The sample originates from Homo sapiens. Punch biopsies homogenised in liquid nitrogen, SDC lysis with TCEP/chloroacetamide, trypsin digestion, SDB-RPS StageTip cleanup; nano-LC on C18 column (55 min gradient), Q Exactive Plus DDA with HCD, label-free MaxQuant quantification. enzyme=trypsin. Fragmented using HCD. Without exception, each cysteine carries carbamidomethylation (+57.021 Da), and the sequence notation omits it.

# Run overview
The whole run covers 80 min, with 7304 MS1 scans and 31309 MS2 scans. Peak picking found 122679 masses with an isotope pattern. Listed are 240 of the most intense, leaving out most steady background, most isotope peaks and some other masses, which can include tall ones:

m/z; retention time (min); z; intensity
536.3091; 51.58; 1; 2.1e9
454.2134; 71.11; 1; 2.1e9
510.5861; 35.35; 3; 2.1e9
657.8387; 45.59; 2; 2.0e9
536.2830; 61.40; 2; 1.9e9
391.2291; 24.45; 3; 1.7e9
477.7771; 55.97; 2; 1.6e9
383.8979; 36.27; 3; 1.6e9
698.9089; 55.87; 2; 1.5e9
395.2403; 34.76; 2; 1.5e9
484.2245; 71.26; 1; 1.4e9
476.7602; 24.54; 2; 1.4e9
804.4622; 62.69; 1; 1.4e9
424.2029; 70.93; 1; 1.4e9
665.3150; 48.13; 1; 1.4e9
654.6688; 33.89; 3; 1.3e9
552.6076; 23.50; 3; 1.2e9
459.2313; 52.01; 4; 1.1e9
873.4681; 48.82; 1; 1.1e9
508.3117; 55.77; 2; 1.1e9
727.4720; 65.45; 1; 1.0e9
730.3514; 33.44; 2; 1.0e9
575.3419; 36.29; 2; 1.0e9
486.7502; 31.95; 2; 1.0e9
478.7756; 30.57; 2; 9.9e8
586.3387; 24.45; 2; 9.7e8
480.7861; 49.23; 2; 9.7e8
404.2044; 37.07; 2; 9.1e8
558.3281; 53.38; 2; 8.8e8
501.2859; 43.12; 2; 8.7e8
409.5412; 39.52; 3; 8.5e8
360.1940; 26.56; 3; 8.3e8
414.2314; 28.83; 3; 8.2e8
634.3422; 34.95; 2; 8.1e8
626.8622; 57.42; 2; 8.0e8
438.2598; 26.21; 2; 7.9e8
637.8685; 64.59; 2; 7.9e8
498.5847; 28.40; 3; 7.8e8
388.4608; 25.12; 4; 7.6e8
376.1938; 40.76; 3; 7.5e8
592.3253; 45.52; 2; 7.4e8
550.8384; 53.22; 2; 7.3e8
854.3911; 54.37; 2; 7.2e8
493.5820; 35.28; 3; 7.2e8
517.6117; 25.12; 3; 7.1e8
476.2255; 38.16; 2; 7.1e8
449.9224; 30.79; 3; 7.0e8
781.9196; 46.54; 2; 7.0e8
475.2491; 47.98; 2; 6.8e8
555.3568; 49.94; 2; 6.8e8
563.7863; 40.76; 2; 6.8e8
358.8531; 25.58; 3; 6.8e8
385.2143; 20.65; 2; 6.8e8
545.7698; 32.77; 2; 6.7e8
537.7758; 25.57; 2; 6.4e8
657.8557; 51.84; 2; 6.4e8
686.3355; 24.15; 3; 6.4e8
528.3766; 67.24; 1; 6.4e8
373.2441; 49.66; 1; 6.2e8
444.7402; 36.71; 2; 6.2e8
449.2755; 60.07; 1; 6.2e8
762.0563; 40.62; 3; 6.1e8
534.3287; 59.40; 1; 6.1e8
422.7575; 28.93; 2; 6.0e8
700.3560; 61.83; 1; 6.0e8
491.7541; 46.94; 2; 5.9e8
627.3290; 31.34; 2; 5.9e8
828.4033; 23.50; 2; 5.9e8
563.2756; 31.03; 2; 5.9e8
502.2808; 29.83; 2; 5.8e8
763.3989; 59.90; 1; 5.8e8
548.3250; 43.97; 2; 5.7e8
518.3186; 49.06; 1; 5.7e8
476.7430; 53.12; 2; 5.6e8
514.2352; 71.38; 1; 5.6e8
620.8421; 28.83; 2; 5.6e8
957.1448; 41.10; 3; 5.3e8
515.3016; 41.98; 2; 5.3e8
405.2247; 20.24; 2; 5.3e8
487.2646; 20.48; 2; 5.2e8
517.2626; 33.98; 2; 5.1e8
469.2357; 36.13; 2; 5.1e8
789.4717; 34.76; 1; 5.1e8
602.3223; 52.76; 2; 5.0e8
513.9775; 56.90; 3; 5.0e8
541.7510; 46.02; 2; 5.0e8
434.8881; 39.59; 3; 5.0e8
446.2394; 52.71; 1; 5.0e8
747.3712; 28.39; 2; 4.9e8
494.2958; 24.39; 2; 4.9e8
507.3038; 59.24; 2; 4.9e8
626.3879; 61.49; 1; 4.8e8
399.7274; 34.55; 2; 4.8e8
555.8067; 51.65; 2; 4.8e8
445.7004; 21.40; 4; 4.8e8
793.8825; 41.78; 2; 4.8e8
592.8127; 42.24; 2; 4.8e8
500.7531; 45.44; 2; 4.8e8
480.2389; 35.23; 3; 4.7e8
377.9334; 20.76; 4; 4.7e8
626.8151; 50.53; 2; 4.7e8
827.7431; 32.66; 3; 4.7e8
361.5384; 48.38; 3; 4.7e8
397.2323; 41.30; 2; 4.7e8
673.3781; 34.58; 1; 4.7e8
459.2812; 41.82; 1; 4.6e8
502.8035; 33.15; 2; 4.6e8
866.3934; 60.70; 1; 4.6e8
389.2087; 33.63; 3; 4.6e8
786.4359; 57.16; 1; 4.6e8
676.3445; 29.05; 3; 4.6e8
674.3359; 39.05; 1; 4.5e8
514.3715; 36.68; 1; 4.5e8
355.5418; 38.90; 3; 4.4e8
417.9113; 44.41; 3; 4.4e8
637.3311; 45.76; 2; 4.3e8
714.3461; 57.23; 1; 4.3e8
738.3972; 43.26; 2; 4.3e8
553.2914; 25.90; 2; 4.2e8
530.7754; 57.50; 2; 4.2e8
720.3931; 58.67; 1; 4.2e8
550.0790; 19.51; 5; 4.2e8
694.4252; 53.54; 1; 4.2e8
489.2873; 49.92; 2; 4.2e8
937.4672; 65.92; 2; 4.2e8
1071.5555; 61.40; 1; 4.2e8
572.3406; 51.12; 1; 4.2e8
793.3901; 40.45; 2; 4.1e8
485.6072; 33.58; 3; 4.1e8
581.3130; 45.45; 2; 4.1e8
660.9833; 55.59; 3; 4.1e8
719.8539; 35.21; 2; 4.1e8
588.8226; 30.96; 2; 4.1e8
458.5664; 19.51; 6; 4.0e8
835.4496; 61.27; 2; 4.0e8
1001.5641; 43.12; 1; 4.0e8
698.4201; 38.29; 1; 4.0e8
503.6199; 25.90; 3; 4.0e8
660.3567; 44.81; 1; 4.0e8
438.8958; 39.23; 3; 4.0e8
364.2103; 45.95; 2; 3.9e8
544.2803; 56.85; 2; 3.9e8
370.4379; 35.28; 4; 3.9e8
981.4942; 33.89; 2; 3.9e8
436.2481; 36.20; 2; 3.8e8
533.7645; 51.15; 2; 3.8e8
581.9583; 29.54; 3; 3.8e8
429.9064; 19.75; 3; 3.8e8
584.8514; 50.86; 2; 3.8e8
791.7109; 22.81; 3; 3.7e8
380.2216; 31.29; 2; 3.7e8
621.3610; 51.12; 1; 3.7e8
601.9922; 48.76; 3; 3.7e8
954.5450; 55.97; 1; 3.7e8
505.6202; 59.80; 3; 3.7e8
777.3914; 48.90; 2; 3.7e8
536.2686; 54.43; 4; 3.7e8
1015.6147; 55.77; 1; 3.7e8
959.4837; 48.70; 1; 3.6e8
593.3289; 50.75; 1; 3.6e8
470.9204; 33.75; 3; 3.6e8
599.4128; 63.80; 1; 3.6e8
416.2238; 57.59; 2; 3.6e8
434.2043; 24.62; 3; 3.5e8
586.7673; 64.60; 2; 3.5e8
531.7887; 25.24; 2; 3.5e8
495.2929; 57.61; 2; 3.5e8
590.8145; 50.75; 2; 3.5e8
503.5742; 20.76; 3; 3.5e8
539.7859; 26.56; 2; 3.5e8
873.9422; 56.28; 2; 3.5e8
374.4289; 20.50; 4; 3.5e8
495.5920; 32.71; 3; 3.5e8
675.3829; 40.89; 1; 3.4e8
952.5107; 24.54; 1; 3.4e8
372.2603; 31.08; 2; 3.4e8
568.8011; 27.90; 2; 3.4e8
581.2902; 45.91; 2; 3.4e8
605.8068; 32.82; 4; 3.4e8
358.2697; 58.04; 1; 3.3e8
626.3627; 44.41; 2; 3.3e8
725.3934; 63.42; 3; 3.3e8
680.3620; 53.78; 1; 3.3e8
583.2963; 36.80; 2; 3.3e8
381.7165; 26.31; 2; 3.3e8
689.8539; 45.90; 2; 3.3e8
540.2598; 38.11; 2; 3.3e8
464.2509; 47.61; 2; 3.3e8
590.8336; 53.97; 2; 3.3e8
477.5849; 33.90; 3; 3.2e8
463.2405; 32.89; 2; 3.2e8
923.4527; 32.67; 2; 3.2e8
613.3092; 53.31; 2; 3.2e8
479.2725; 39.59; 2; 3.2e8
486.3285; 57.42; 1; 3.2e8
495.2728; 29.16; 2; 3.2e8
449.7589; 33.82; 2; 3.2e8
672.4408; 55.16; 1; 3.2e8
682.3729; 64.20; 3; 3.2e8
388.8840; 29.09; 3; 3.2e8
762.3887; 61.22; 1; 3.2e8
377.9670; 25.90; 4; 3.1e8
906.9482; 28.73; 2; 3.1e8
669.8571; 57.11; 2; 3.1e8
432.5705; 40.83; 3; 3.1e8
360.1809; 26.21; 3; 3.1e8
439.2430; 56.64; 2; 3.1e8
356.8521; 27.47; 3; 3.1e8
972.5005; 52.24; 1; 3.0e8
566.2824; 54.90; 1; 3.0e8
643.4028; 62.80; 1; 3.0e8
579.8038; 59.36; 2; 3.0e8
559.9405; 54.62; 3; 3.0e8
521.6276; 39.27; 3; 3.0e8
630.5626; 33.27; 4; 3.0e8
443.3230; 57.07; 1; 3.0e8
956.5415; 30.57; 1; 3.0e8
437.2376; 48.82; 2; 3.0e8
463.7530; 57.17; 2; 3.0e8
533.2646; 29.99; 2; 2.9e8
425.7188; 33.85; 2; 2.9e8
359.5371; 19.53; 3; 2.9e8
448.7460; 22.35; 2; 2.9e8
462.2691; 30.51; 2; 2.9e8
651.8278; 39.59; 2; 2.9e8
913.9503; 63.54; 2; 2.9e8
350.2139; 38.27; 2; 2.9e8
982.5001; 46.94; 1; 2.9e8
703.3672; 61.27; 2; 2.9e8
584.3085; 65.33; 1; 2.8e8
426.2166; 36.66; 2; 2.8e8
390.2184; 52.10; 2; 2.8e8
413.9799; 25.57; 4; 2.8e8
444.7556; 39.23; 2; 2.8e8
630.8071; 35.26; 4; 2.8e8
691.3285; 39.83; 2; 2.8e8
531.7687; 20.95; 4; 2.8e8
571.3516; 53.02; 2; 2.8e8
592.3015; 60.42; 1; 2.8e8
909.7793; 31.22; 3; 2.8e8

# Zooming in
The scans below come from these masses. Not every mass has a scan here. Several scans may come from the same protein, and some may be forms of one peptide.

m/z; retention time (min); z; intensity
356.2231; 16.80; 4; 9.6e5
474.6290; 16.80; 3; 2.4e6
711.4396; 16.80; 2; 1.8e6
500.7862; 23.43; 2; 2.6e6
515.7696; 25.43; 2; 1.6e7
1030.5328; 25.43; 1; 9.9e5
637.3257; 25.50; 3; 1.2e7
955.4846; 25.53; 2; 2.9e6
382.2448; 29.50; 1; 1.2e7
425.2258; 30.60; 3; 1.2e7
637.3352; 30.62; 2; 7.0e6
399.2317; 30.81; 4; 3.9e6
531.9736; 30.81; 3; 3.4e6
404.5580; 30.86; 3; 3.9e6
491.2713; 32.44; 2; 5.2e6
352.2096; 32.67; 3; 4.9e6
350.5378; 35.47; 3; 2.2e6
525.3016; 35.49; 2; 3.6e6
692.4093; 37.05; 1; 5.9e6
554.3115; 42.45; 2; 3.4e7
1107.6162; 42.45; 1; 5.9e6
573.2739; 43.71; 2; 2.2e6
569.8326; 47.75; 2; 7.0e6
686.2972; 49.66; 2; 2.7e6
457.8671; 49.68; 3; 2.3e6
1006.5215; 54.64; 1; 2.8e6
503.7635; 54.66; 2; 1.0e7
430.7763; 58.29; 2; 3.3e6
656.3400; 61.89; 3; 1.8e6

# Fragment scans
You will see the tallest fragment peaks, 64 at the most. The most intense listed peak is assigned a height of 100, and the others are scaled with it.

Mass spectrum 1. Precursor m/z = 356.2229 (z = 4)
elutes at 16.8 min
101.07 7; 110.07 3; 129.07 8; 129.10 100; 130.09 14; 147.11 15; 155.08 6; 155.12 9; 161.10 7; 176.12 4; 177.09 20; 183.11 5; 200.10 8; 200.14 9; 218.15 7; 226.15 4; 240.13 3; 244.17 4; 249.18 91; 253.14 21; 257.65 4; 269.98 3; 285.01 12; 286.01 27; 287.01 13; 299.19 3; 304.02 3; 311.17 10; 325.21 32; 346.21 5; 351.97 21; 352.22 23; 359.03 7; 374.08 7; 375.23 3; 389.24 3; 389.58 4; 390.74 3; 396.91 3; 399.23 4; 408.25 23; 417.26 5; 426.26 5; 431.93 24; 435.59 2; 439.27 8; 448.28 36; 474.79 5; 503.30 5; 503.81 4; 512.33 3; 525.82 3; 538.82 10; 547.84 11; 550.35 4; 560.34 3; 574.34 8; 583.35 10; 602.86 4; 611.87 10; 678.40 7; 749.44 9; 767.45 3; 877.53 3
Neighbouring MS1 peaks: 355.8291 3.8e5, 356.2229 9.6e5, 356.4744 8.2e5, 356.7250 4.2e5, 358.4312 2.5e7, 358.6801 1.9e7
Sequence: KAGAAKPRKPAGAAK
Confidence: 0.99
Explained peaks: 147.11 = y(1), 218.15 = y(2), 346.21 = y(4), 257.65 = y(6)++, 448.28 = y(9)++, 299.19 = y(9)+++, 512.33 = y(10)++, 547.84 = y(11)++, 389.24 = y(12)+++, 611.87 = y(13)++, 408.25 = y(13)+++, 431.93 = y(14)+++, 200.14 = b(2), 399.23 = b(5), 390.74 = b(8)++, 602.86 = b(13)++, 129.10 = y(1)-H2O, 130.09 = y(1)-NH3, 503.81 = y(10)-NH3++, 183.11 = b(2)-NH3, 240.13 = b(3)-NH3, 311.17 = b(4)-NH3, 351.97 = prec-NH3++++, 200.10 = internal AGA, 550.35 = internal PRKPA, 352.22 = prec-NH3++++ 13C, 389.58 = y(12)+++ 13C

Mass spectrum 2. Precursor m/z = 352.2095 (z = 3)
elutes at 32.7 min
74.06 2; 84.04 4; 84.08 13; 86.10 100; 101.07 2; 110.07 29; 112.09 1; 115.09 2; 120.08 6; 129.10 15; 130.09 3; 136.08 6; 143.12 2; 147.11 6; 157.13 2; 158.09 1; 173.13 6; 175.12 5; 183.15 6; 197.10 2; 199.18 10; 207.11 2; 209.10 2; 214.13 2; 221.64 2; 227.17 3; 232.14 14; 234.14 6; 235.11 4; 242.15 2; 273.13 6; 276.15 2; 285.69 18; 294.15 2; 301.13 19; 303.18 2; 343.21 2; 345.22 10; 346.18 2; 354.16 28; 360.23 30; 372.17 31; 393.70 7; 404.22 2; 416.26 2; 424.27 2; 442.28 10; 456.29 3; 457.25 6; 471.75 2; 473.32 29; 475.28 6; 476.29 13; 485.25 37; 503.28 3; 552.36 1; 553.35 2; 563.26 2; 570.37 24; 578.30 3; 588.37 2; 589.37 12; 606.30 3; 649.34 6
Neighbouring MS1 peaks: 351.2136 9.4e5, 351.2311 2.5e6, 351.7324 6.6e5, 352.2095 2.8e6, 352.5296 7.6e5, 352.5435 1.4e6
Sequence: HYALPLGRK
Confidence: 0.99
Explained peaks: 147.11 = y(1), 74.06 = y(1)++, 360.23 = y(3), 473.32 = y(4), 570.37 = y(5), 285.69 = y(5)++, 301.13 = b(2), 372.17 = b(3), 485.25 = b(4), 129.10 = y(1)-H2O, 130.09 = y(1)-NH3, 343.21 = y(3)-NH3, 456.29 = y(4)-NH3, 553.35 = y(5)-NH3, 354.16 = b(3)-H2O, 273.13 = a(2), 457.25 = a(4), 207.11 = internal YA-CO, 214.13 = internal GR, 235.11 = internal YA, 424.27 = internal PLGR, 84.08 = Imm-K-NH3, 86.10 = Imm-L/I, 110.07 = Imm-H, 112.09 = Imm-R-NH3, 136.08 = Imm-Y

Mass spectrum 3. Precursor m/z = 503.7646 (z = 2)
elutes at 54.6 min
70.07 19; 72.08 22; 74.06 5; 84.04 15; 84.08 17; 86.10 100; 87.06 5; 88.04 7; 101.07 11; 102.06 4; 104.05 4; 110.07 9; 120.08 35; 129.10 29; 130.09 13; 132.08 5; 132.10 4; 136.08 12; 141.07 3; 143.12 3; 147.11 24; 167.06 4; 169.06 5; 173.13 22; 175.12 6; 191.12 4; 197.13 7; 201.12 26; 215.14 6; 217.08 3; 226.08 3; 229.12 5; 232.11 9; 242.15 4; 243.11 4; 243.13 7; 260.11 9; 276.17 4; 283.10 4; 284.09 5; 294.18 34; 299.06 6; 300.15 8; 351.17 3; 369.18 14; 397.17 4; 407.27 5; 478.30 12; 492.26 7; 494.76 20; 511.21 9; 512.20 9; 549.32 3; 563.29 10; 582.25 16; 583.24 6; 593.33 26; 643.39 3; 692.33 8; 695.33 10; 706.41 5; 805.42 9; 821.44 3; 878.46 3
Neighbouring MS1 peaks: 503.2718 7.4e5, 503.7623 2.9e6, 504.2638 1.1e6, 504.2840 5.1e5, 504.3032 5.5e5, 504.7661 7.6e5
Sequence: QGDIDAIFK
Confidence: 0.99
Explained peaks: 147.11 = y(1), 294.18 = y(2), 407.27 = y(3), 478.30 = y(4), 593.33 = y(5), 706.41 = y(6), 821.44 = y(7), 878.46 = y(8), 129.10 = y(1)-H2O, 130.09 = y(1)-NH3, 276.17 = y(2)-H2O, 169.06 = b(2)-NH3, 283.10 = b(3)-H2O, 284.09 = b(3)-NH3, 397.17 = b(4)-NH3, 511.21 = b(5)-H2O, 512.20 = b(5)-NH3, 582.25 = b(6)-H2O, 695.33 = b(7)-H2O, 101.07 = a(1), 494.76 = prec-H2O++, 201.12 = internal DI-CO, 229.12 = internal DI, 300.15 = internal IDA, 84.04 = Imm-Q-NH3, 84.08 = Imm-K-NH3, 86.10 = Imm-L/I, 88.04 = Imm-D, 120.08 = Imm-F

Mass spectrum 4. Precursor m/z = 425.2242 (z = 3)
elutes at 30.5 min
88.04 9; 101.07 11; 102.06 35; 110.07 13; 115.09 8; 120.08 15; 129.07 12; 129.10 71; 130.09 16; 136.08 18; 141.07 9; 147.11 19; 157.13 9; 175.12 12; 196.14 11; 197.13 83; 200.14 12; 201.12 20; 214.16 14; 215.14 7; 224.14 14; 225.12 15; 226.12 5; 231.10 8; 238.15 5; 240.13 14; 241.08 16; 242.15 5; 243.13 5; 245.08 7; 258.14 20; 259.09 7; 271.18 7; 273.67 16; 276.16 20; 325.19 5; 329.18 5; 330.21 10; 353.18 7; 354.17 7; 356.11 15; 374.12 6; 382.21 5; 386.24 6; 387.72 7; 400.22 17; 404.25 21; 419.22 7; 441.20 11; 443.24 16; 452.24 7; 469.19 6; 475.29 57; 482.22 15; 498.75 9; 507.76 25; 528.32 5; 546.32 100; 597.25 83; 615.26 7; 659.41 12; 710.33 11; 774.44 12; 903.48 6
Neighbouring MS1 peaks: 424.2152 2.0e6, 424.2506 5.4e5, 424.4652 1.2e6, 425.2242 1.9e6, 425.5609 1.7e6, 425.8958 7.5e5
Sequence: QLEEDIAAKEK
Confidence: 0.99
Explained peaks: 147.11 = y(1), 276.16 = y(2), 404.25 = y(3), 475.29 = y(4), 238.15 = y(4)++, 546.32 = y(5), 273.67 = y(5)++, 659.41 = y(6), 330.21 = y(6)++, 774.44 = y(7), 387.72 = y(7)++, 903.48 = y(8), 452.24 = y(8)++, 242.15 = b(2), 615.26 = b(5), 129.10 = y(1)-H2O, 130.09 = y(1)-NH3, 258.14 = y(2)-H2O, 386.24 = y(3)-H2O, 528.32 = y(5)-H2O, 443.24 = y(8)-H2O++, 507.76 = y(9)-H2O++, 224.14 = b(2)-H2O, 225.12 = b(2)-NH3, 353.18 = b(3)-H2O, 354.17 = b(3)-NH3, 482.22 = b(4)-H2O, 597.25 = b(5)-H2O, 710.33 = b(6)-H2O, 101.07 = a(1), 214.16 = a(2), 419.22 = prec-H2O+++, 200.14 = internal AK, 215.14 = internal LE-CO, 231.10 = internal EE-CO, 241.08 = internal EE-H2O, 243.13 = internal LE, 245.08 = internal ED, 259.09 = internal EE, 271.18 = internal AAK, 329.18 = internal AKE, 356.11 = internal EED-H2O, 374.12 = internal EED, 400.22 = internal AAKE, 88.04 = Imm-D, 102.06 = Imm-E

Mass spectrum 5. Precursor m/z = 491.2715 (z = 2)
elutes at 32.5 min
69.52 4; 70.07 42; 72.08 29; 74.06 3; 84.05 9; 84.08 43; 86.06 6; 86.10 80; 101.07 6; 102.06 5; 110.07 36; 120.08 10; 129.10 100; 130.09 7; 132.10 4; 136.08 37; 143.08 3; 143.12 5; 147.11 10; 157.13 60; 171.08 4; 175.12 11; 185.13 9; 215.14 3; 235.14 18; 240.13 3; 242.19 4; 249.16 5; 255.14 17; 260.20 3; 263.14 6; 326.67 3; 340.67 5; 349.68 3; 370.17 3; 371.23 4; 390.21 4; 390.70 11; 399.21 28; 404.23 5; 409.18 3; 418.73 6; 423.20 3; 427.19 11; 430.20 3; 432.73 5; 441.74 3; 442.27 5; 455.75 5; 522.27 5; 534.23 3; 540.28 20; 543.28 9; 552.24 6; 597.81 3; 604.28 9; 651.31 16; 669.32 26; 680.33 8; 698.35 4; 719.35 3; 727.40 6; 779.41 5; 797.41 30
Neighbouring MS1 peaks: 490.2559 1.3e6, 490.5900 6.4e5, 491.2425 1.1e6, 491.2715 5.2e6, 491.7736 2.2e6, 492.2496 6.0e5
Sequence: AIKELGDHV
Confidence: 0.99
Explained peaks: 255.14 = y(2), 370.17 = y(3), 427.19 = y(4), 540.28 = y(5), 669.32 = y(6), 797.41 = y(7), 399.21 = y(7)++, 455.75 = y(8)++, 185.13 = b(2), 727.40 = b(7), 432.73 = b(8)++, 409.18 = y(4)-H2O, 522.27 = y(5)-H2O, 651.31 = y(6)-H2O, 779.41 = y(7)-H2O, 390.21 = y(7)-H2O++, 390.70 = y(7)-NH3++, 157.13 = a(2), 242.19 = internal IK, 371.23 = internal IKE, 423.20 = internal LGDH, 72.08 = Imm-V, 84.05 = Imm-E-H2O, 84.08 = Imm-K-NH3, 86.10 = Imm-L/I, 102.06 = Imm-E, 110.07 = Imm-H

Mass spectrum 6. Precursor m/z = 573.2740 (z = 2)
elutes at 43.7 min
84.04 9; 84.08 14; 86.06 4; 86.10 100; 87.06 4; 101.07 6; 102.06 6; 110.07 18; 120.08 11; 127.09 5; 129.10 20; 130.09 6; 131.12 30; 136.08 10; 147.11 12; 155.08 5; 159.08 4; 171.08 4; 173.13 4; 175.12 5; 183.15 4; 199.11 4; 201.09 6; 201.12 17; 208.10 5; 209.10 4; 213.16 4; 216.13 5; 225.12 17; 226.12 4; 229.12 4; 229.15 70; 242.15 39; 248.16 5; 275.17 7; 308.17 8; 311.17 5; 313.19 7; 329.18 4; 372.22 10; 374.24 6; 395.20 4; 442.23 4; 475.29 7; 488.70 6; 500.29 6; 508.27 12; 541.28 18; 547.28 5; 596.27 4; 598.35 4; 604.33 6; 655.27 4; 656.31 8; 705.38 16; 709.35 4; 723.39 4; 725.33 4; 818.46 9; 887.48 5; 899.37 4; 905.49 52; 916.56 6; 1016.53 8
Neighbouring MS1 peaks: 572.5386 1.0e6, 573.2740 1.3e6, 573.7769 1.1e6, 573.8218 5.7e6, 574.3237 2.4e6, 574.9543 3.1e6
Sequence: VAHSFNCTPI
Confidence: 0.50
Runners-up: other (0.50)
Explained peaks: 229.15 = y(2), 308.17 = b(3), 395.20 = b(4), 656.31 = b(6), 899.37 = b(8)-H2O, 86.10 = Imm-L/I, 87.06 = Imm-N, 110.07 = Imm-H, 120.08 = Imm-F

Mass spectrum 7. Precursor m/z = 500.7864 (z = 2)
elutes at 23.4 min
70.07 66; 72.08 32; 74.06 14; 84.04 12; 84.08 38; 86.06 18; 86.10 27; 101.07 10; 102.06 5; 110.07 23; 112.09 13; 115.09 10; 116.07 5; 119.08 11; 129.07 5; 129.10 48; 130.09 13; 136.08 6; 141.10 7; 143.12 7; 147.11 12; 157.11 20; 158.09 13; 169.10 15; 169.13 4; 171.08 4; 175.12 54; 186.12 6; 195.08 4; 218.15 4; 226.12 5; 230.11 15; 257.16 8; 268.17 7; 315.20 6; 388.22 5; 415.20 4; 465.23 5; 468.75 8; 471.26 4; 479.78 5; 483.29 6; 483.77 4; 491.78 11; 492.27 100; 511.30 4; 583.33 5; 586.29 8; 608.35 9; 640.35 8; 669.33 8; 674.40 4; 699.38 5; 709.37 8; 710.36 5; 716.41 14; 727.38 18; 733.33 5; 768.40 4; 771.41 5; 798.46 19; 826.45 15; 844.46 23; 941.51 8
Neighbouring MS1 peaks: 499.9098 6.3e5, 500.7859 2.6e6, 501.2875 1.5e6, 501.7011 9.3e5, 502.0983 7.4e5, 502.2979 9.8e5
Sequence: RQGGLAGSVR
Confidence: 0.99
Explained peaks: 175.12 = y(1), 716.41 = y(8), 844.46 = y(9), 583.33 = b(6), 640.35 = b(7), 727.38 = b(8), 826.45 = b(9), 157.11 = y(1)-H2O, 158.09 = y(1)-NH3, 257.16 = y(2)-NH3, 699.38 = y(8)-NH3, 709.37 = b(8)-H2O, 710.36 = b(8)-NH3, 798.46 = a(9), 491.78 = prec-H2O++, 492.27 = prec-NH3++, 72.08 = Imm-V, 84.04 = Imm-Q-NH3, 86.10 = Imm-L/I, 101.07 = Imm-Q, 112.09 = Imm-R-NH3

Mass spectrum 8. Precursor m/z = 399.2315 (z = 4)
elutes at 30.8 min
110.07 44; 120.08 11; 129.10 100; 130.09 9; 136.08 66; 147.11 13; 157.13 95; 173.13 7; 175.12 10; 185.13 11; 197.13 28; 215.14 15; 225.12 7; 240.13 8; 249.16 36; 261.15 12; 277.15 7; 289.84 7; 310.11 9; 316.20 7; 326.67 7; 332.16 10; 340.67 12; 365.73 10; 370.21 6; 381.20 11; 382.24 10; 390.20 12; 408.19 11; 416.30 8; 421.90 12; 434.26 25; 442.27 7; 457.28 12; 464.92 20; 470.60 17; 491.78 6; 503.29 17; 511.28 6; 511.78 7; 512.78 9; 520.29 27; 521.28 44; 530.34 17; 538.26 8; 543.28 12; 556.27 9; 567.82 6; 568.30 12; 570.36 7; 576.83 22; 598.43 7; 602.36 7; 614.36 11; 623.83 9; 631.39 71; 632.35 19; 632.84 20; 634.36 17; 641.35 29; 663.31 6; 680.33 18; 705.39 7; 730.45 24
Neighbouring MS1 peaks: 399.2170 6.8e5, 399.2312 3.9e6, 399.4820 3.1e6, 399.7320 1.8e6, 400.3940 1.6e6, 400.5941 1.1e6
Sequence: AIKELGDHVTNLRK
Confidence: 0.99
Explained peaks: 147.11 = y(1), 416.30 = y(3), 530.34 = y(4), 631.39 = y(5), 316.20 = y(5)++, 730.45 = y(6), 365.73 = y(6)++, 434.26 = y(7)++, 289.84 = y(7)+++, 491.78 = y(8)++, 520.29 = y(9)++, 576.83 = y(10)++, 641.35 = y(11)++, 705.39 = y(12)++, 470.60 = y(12)+++, 185.13 = b(2), 442.27 = b(4), 129.10 = y(1)-H2O, 130.09 = y(1)-NH3, 614.36 = y(5)-NH3, 511.28 = y(9)-H2O++, 511.78 = y(9)-NH3++, 567.82 = y(10)-H2O++, 157.13 = a(2), 310.11 = internal GDH, 110.07 = Imm-H

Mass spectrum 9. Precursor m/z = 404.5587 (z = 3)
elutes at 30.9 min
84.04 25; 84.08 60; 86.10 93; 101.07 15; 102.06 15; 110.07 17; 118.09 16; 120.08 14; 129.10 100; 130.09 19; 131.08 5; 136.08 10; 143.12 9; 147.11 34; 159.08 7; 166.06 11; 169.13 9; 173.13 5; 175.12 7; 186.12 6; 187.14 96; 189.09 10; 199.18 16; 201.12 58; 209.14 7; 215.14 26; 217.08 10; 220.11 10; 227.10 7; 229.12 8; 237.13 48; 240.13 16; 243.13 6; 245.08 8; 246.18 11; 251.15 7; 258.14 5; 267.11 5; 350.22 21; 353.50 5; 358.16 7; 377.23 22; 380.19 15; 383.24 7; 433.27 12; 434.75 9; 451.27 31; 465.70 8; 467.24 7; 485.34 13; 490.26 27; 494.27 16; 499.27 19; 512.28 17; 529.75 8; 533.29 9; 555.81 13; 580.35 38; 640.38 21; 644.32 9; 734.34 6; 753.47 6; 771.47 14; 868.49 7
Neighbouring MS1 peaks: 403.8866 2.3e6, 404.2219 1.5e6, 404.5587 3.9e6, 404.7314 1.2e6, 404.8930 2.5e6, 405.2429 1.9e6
Sequence: TLEDIKEHVK
Confidence: 0.99
Explained peaks: 147.11 = y(1), 246.18 = y(2), 383.24 = y(3), 512.28 = y(4), 640.38 = y(5), 753.47 = y(6), 377.23 = y(6)++, 868.49 = y(7), 434.75 = y(7)++, 499.27 = y(8)++, 555.81 = y(9)++, 215.14 = b(2), 129.10 = y(1)-H2O, 130.09 = y(1)-NH3, 494.27 = y(4)-H2O, 490.26 = y(8)-H2O++, 187.14 = a(2), 358.16 = internal LED, 84.04 = Imm-E-H2O, 84.08 = Imm-K-NH3, 86.10 = Imm-L/I, 102.06 = Imm-E, 110.07 = Imm-H

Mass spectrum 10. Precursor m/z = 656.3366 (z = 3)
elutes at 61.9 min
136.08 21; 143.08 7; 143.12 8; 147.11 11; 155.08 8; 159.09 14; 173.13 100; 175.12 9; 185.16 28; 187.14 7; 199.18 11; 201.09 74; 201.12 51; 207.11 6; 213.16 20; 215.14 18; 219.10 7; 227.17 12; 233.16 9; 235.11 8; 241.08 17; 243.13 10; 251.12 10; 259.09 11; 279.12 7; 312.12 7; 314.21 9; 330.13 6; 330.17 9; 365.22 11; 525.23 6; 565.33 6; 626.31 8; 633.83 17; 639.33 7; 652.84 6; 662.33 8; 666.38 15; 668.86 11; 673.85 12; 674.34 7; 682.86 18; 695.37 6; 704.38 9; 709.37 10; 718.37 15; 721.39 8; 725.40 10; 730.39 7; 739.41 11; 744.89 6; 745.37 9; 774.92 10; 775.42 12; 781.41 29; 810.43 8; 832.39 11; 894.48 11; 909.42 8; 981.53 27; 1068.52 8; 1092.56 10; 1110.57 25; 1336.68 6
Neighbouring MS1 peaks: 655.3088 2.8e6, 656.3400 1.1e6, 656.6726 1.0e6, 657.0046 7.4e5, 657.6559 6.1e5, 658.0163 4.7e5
Sequence: VLEELHKAEDSLLAAEEA
Confidence: 0.90
Explained peaks: 219.10 = y(2), 213.16 = b(2), 721.39 = b(6), 626.31 = b(11)++, 682.86 = b(12)++, 739.41 = b(13)++, 774.92 = b(14)++, 810.43 = b(15)++, 201.09 = y(2)-H2O, 330.13 = y(3)-H2O, 673.85 = b(12)-H2O++, 674.34 = b(12)-NH3++, 730.39 = b(13)-H2O++, 185.16 = a(2), 314.21 = a(3), 775.42 = b(14)++ 13C

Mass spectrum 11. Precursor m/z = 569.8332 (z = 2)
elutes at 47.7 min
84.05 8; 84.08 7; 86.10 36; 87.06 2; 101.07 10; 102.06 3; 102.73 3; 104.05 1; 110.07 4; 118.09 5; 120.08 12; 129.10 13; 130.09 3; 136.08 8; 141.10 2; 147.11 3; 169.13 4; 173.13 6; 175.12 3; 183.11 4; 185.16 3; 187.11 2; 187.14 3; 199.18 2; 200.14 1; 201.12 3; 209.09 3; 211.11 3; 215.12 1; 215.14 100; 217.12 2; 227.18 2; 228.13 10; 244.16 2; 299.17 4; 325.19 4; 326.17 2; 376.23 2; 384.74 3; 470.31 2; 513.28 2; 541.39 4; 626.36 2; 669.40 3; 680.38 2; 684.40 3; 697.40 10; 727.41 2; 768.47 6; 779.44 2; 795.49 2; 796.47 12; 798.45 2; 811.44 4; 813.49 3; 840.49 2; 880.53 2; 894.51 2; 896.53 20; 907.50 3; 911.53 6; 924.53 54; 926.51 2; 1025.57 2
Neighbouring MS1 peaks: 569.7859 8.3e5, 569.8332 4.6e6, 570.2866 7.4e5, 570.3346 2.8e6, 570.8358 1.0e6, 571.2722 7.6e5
Sequence: LNALREVQPV
Confidence: 0.99
Explained peaks: 118.09 = y(1), 215.14 = y(2), 727.41 = y(6), 840.49 = y(7), 911.53 = y(8), 1025.57 = y(9), 228.13 = b(2), 299.17 = b(3), 697.40 = b(6), 796.47 = b(7), 924.53 = b(8), 325.19 = y(3)-H2O, 326.17 = y(3)-NH3, 894.51 = y(8)-NH3, 211.11 = b(2)-NH3, 680.38 = b(6)-NH3, 779.44 = b(7)-NH3, 907.50 = b(8)-NH3, 200.14 = a(2), 669.40 = a(6), 768.47 = a(7), 896.53 = a(8), 513.28 = internal REVQ, 84.05 = Imm-E-H2O, 86.10 = Imm-L/I, 87.06 = Imm-N, 101.07 = Imm-Q, 102.06 = Imm-E

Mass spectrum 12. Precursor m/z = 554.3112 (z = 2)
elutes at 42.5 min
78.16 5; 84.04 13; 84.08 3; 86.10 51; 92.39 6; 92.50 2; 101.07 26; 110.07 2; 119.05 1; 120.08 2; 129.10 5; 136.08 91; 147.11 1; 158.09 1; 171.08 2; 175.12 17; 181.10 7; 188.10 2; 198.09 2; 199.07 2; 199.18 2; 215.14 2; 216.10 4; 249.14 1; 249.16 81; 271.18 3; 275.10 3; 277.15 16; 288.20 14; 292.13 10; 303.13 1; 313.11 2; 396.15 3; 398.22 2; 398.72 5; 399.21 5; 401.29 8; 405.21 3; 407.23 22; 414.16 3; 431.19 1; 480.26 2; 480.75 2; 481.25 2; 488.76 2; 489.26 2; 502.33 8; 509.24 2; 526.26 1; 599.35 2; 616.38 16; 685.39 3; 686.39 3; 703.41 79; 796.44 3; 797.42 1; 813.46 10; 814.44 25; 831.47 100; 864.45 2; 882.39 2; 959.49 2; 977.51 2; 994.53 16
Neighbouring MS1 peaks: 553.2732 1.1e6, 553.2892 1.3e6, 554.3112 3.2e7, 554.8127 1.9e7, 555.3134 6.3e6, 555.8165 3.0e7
Sequence: LYQSNTILR
Confidence: 0.99
Explained peaks: 175.12 = y(1), 288.20 = y(2), 401.29 = y(3), 502.33 = y(4), 616.38 = y(5), 703.41 = y(6), 831.47 = y(7), 994.53 = y(8), 277.15 = b(2), 405.21 = b(3), 158.09 = y(1)-NH3, 271.18 = y(2)-NH3, 599.35 = y(5)-NH3, 685.39 = y(6)-H2O, 686.39 = y(6)-NH3, 813.46 = y(7)-H2O, 814.44 = y(7)-NH3, 407.23 = y(7)-H2O++, 977.51 = y(8)-NH3, 488.76 = y(8)-H2O++, 489.26 = y(8)-NH3++, 249.16 = a(2), 188.10 = internal QS-CO, 198.09 = internal QS-H2O, 215.14 = internal TI, 216.10 = internal QS, 292.13 = internal YQ, 303.13 = internal SNT, 431.19 = internal QSNT, 84.04 = Imm-Q-NH3, 86.10 = Imm-L/I, 101.07 = Imm-Q, 136.08 = Imm-Y

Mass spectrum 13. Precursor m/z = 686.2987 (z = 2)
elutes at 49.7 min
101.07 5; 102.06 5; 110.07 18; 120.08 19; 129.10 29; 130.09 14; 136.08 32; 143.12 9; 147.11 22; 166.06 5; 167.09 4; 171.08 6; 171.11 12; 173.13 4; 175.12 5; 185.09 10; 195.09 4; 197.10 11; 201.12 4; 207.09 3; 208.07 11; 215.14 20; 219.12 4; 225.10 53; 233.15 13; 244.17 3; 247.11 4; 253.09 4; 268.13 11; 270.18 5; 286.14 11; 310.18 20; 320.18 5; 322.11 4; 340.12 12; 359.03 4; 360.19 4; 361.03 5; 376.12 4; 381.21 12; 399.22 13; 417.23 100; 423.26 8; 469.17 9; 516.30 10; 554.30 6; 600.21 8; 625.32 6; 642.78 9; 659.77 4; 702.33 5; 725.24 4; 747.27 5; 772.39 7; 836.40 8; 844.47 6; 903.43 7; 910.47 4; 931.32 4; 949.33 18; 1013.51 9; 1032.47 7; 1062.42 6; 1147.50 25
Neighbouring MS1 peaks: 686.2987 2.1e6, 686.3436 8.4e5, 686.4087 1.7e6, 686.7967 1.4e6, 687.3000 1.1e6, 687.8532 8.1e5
Sequence: SHDEMFSDIYK
Confidence: 0.99
Explained peaks: 147.11 = y(1), 310.18 = y(2), 423.26 = y(3), 625.32 = y(5), 772.39 = y(6), 903.43 = y(7), 1032.47 = y(8), 1147.50 = y(9), 642.78 = y(10)++, 225.10 = b(2), 340.12 = b(3), 469.17 = b(4), 600.21 = b(5), 747.27 = b(6), 949.33 = b(8), 1062.42 = b(9), 129.10 = y(1)-H2O, 130.09 = y(1)-NH3, 207.09 = b(2)-H2O, 322.11 = b(3)-H2O, 931.32 = b(8)-H2O, 197.10 = a(2), 253.09 = internal HD, 376.12 = internal DEM, 102.06 = Imm-E, 110.07 = Imm-H, 120.08 = Imm-F, 136.08 = Imm-Y

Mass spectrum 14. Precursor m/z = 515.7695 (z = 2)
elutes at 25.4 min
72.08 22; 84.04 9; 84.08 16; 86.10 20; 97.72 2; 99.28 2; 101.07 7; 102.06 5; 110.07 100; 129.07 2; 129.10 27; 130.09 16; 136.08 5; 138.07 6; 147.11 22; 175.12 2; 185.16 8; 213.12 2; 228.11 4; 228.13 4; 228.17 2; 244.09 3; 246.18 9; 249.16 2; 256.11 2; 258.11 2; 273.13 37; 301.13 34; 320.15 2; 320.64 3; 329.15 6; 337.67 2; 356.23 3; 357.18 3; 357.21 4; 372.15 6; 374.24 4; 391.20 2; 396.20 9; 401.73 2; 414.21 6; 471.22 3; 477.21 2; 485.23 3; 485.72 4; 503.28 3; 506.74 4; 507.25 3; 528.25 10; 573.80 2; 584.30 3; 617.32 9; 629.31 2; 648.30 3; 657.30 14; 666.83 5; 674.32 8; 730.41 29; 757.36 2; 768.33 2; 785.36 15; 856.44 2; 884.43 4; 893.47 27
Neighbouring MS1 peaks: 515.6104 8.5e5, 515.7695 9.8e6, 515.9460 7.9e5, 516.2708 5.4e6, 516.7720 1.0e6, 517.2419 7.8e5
Sequence: HYLNEQVK
Confidence: 0.99
Explained peaks: 147.11 = y(1), 246.18 = y(2), 374.24 = y(3), 503.28 = y(4), 617.32 = y(5), 730.41 = y(6), 893.47 = y(7), 301.13 = b(2), 414.21 = b(3), 528.25 = b(4), 657.30 = b(5), 329.15 = b(5)++, 785.36 = b(6), 884.43 = b(7), 129.10 = y(1)-H2O, 130.09 = y(1)-NH3, 228.17 = y(2)-H2O, 356.23 = y(3)-H2O, 357.21 = y(3)-NH3, 396.20 = b(3)-H2O, 320.15 = b(5)-H2O++, 320.64 = b(5)-NH3++, 768.33 = b(6)-NH3, 273.13 = a(2), 629.31 = a(5), 757.36 = a(6), 228.13 = internal LN, 244.09 = internal NE, 258.11 = internal EQ, 357.18 = internal LNE, 372.15 = internal NEQ, 391.20 = internal YLN, 471.22 = internal NEQV, 72.08 = Imm-V, 84.04 = Imm-E-H2O, 84.08 = Imm-K-NH3, 86.10 = Imm-L/I, 101.07 = Imm-Q, 102.06 = Imm-E, 110.07 = Imm-H, 136.08 = Imm-Y

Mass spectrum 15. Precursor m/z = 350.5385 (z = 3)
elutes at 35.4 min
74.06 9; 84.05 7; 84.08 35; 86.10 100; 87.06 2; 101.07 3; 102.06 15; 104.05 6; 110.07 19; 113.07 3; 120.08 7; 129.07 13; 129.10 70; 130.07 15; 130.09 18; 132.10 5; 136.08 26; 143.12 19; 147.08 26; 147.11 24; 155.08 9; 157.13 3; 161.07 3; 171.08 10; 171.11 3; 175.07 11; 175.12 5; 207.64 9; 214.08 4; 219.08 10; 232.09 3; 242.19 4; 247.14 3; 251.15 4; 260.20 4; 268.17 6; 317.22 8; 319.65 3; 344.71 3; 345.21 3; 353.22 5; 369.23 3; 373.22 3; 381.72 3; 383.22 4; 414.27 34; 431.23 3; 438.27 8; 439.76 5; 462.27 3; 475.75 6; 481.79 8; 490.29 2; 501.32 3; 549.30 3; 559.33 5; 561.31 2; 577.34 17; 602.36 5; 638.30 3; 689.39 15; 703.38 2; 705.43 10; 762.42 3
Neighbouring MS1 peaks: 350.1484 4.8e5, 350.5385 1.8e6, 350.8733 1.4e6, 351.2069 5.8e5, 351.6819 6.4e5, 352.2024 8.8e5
Sequence: SSGLKYPGIK
Confidence: 0.99
Explained peaks: 147.11 = y(1), 74.06 = y(1)++, 260.20 = y(2), 317.22 = y(3), 414.27 = y(4), 207.64 = y(4)++, 577.34 = y(5), 705.43 = y(6), 353.22 = y(6)++, 438.27 = y(8)++, 481.79 = y(9)++, 175.07 = b(2), 232.09 = b(3), 129.10 = y(1)-H2O, 130.09 = y(1)-NH3, 242.19 = y(2)-H2O, 344.71 = y(6)-NH3++, 214.08 = b(3)-H2O, 147.08 = a(2), 143.12 = internal GL-CO, 155.08 = internal PG, 171.11 = internal GL, 268.17 = internal PGI, 431.23 = internal YPGI, 462.27 = internal GLKY, 84.08 = Imm-K-NH3, 86.10 = Imm-L/I, 136.08 = Imm-Y

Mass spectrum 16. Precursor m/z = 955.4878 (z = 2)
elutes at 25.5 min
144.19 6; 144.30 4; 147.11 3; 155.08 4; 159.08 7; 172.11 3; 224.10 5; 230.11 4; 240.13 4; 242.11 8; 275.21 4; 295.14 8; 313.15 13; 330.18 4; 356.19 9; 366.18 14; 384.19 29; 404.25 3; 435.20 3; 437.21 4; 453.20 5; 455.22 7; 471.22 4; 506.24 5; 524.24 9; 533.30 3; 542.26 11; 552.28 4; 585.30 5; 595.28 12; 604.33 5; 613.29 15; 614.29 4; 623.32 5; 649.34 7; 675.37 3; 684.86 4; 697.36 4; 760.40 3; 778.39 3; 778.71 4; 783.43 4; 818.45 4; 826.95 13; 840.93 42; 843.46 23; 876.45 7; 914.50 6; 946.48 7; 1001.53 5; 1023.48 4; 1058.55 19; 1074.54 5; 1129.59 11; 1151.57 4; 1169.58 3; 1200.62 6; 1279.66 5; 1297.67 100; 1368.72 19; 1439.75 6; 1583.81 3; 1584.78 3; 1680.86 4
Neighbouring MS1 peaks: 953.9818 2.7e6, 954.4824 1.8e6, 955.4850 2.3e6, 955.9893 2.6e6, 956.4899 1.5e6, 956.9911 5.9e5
Sequence: SAAPGSAAPAAGSAPAAAEEKK
Confidence: 0.99
Explained peaks: 147.11 = y(1), 275.21 = y(2), 404.25 = y(3), 533.30 = y(4), 604.33 = y(5), 675.37 = y(6), 843.46 = y(8), 914.50 = y(9), 1001.53 = y(10), 1058.55 = y(11), 1129.59 = y(12), 1200.62 = y(13), 1297.67 = y(14), 649.34 = y(14)++, 1368.72 = y(15), 684.86 = y(15)++, 1439.75 = y(16), 1583.81 = y(18), 1680.86 = y(19), 840.93 = y(19)++, 876.45 = y(20)++, 159.08 = b(2), 230.11 = b(3), 384.19 = b(5), 471.22 = b(6), 542.26 = b(7), 613.29 = b(8), 1279.66 = y(14)-H2O, 366.18 = b(5)-H2O, 453.20 = b(6)-H2O, 524.24 = b(7)-H2O, 595.28 = b(8)-H2O, 356.19 = a(5), 585.30 = a(8), 946.48 = prec-H2O++, 155.08 = internal PG, 224.10 = internal PGS-H2O, 240.13 = internal AAP, 242.11 = internal PGS, 313.15 = internal APGS, 455.22 = internal PAAGSA

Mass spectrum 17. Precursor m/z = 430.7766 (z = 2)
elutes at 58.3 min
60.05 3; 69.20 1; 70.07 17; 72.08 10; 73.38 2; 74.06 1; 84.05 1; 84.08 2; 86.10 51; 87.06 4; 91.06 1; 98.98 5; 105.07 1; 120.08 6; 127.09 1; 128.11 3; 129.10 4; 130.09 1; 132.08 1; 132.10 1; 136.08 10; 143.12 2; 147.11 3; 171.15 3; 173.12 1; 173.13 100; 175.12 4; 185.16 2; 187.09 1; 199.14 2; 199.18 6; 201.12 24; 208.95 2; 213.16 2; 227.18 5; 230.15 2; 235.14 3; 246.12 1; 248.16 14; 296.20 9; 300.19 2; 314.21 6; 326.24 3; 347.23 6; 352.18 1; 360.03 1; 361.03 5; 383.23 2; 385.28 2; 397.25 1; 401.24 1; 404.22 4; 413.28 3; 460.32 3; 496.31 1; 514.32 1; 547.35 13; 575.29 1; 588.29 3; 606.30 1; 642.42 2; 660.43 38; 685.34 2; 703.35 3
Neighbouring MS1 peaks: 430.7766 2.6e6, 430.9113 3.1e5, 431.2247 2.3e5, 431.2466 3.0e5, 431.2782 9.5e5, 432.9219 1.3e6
Sequence: SILSLVTK
Confidence: 0.99
Explained peaks: 147.11 = y(1), 248.16 = y(2), 347.23 = y(3), 460.32 = y(4), 547.35 = y(5), 660.43 = y(6), 201.12 = b(2), 314.21 = b(3), 401.24 = b(4), 514.32 = b(5), 129.10 = y(1)-H2O, 130.09 = y(1)-NH3, 230.15 = y(2)-H2O, 642.42 = y(6)-H2O, 296.20 = b(3)-H2O, 383.23 = b(4)-H2O, 496.31 = b(5)-H2O, 60.05 = a(1), 173.13 = a(2), 185.16 = internal LV-CO, 199.18 = internal IL-CO, 213.16 = internal LV, 227.18 = internal IL, 300.19 = internal SLV, 413.28 = internal LSLV, 72.08 = Imm-V, 74.06 = Imm-T, 84.08 = Imm-K-NH3, 86.10 = Imm-L/I

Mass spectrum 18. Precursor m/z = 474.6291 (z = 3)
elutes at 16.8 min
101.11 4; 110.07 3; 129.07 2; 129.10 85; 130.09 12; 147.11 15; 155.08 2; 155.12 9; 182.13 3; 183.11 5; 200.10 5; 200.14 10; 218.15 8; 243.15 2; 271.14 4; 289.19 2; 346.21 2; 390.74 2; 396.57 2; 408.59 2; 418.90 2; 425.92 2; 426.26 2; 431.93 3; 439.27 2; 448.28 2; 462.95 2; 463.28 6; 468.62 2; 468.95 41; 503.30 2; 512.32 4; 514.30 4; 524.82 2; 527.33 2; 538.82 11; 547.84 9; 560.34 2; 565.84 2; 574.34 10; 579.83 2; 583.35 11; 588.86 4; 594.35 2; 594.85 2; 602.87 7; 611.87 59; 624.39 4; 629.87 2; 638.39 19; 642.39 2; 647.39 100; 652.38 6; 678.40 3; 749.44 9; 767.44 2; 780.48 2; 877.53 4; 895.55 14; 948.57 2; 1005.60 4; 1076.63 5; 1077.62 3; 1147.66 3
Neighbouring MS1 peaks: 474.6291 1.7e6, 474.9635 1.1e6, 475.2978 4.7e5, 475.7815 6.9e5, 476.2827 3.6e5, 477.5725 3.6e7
Same neutral mass as scan 1, at another charge and at about the same time. Shared peaks include that scan's b(13)++, y(1), y(2), y(4), y(9)++, y(10)++, y(13)++ and y(14)+++.
Sequence: KAGAAKPRKPAGAAK
Confidence: 0.99
Explained peaks: 147.11 = y(1), 218.15 = y(2), 289.19 = y(3), 346.21 = y(4), 514.30 = y(6), 642.39 = y(7), 895.55 = y(9), 448.28 = y(9)++, 512.32 = y(10)++, 611.87 = y(13)++, 647.39 = y(14)++, 431.93 = y(14)+++, 200.14 = b(2), 527.33 = b(6), 780.48 = b(8), 390.74 = b(8)++, 602.87 = b(13)++, 638.39 = b(14)++, 129.10 = y(1)-H2O, 130.09 = y(1)-NH3, 182.13 = b(2)-H2O, 183.11 = b(2)-NH3, 594.35 = b(13)-NH3++, 629.87 = b(14)-NH3++, 101.11 = a(1), 468.62 = prec-H2O+++, 468.95 = prec-NH3+++, 129.07 = internal AG, 200.10 = internal AGA, 271.14 = internal AGAA, 594.85 = b(13)-NH3++ 13C

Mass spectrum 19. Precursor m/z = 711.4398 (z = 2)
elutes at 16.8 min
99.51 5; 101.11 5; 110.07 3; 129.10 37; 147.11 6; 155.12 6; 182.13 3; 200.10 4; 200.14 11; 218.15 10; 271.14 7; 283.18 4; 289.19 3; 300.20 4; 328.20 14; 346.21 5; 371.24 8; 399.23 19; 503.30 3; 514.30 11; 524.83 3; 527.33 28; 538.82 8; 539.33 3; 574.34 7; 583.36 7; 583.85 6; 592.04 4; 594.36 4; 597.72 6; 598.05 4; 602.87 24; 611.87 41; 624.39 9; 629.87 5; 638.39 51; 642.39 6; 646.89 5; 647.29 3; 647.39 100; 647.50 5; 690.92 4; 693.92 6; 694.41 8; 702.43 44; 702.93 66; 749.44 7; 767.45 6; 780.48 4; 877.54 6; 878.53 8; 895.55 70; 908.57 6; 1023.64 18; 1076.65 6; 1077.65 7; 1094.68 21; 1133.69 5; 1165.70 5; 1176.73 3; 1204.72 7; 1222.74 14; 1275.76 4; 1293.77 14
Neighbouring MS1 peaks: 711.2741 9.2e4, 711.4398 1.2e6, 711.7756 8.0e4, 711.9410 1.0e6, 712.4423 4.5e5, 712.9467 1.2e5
The same neutral mass as scan 18, in a different charge state and at about the same time. Shared peaks include that scan's y(2), y(3), y(4), y(6), y(7), y(9), y(13)++ and y(14)++.
Sequence: KAGAAKPRKPAGAAK
Confidence: 0.99
Explained peaks: 147.11 = y(1), 218.15 = y(2), 289.19 = y(3), 346.21 = y(4), 514.30 = y(6), 642.39 = y(7), 895.55 = y(9), 1023.64 = y(10), 1094.68 = y(11), 1165.70 = y(12), 583.36 = y(12)++, 1222.74 = y(13), 611.87 = y(13)++, 1293.77 = y(14), 647.39 = y(14)++, 200.14 = b(2), 328.20 = b(4), 399.23 = b(5), 527.33 = b(6), 624.39 = b(7), 780.48 = b(8), 908.57 = b(9), 1133.69 = b(12), 1204.72 = b(13), 602.87 = b(13)++, 1275.76 = b(14), 638.39 = b(14)++, 129.10 = y(1)-H2O, 878.53 = y(9)-NH3, 1077.65 = y(11)-NH3, 539.33 = y(11)-NH3++, 182.13 = b(2)-H2O, 594.36 = b(13)-NH3++, 629.87 = b(14)-NH3++, 101.11 = a(1), 300.20 = a(4), 371.24 = a(5), 1176.73 = a(13), 702.43 = prec-H2O++, 702.93 = prec-NH3++, 200.10 = internal AGA, 271.14 = internal AGAA

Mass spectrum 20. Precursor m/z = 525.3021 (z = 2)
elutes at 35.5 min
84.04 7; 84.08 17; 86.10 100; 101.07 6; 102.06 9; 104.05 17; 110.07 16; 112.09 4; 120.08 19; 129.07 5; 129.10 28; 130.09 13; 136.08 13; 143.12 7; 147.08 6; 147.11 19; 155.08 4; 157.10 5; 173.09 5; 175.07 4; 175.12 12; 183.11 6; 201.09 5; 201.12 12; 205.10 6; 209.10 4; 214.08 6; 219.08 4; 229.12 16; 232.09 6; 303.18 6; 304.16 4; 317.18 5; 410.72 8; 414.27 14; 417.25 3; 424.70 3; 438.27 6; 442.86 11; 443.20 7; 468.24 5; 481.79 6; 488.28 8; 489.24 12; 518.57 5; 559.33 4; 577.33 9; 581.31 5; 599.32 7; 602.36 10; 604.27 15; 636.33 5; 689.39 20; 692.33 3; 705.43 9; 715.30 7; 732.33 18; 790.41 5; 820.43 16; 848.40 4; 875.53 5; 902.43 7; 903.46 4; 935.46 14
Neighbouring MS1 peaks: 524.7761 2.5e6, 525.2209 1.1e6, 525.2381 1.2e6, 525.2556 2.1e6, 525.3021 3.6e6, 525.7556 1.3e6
The same neutral mass as scan 15, at another charge and at about the same time. Shared peaks include scan 15's b(2), b(3), y(1), y(4), y(5), y(6), y(8)++ and y(9)++.
Sequence: SSGLKYPGIK
Confidence: 0.99
Explained peaks: 147.11 = y(1), 414.27 = y(4), 577.33 = y(5), 705.43 = y(6), 875.53 = y(8), 438.27 = y(8)++, 481.79 = y(9)++, 175.07 = b(2), 232.09 = b(3), 636.33 = b(6), 790.41 = b(8), 129.10 = y(1)-H2O, 130.09 = y(1)-NH3, 214.08 = b(3)-H2O, 147.08 = a(2), 84.08 = Imm-K-NH3, 86.10 = Imm-L/I, 136.08 = Imm-Y

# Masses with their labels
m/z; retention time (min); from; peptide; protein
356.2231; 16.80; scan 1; KAGAAKPRKPAGAAK; H1-3
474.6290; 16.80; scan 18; KAGAAKPRKPAGAAK; H1-3
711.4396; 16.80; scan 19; KAGAAKPRKPAGAAK; H1-3
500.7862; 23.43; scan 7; RQGGLAGSVR; CAVIN3
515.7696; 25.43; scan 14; HYLNEQVK; FTH1
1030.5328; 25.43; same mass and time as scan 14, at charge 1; HYLNEQVK; FTH1
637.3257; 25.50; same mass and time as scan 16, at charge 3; SAAPGSAAPAAGSAPAAAEEKK; RPLP2
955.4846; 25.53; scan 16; SAAPGSAAPAAGSAPAAAEEKK; RPLP2
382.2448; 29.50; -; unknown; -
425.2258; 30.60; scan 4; QLEEDIAAKEK; TPM1
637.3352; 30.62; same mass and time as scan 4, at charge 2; QLEEDIAAKEK; TPM1
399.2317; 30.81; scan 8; AIKELGDHVTNLRK; FTH1
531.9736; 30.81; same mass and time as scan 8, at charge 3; AIKELGDHVTNLRK; FTH1
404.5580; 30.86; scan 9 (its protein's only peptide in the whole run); TLEDIKEHVK; PSMD3 (rests on one peptide)
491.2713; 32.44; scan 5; AIKELGDHV; FTH1
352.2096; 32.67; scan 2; HYALPLGRK; RPS8
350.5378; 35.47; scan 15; SSGLKYPGIK; PON1
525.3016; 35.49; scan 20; SSGLKYPGIK; PON1
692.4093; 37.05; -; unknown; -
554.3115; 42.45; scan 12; LYQSNTILR; GSTP1
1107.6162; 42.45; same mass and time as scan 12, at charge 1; LYQSNTILR; GSTP1
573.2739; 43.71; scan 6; VAHSFNCTPI (uncertain); PA2G4, if the peptide is right
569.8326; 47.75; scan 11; LNALREVQPV; PON1
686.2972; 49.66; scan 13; SHDEMFSDIYK; TPT1
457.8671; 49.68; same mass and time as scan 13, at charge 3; SHDEMFSDIYK; TPT1
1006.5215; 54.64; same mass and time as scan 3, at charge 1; QGDIDAIFK; EIF4H
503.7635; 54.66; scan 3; QGDIDAIFK; EIF4H
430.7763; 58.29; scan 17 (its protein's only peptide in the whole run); SILSLVTK; ILF2 (rests on one peptide)
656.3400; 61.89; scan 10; VLEELHKAEDSLLAAEEA; TPM1

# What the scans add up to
- Scans 4 and 10: 2 peptides of Isoform 6 of Tropomyosin alpha-1 chain (TPM1, P09493-6). These scans cover residues 38-48 and 60-77 of its 284 residues.
- Scans 5, 8 and 14: 3 peptides of Ferritin heavy chain (FTH1, P02794). These scans cover residues 137-158 of its 183 residues.
- Scans 11, 15 and 20: 2 peptides of Serum paraoxonase/arylesterase 1 (PON1, P27169). These scans cover residues 28-37 and 66-75 of its 355 residues.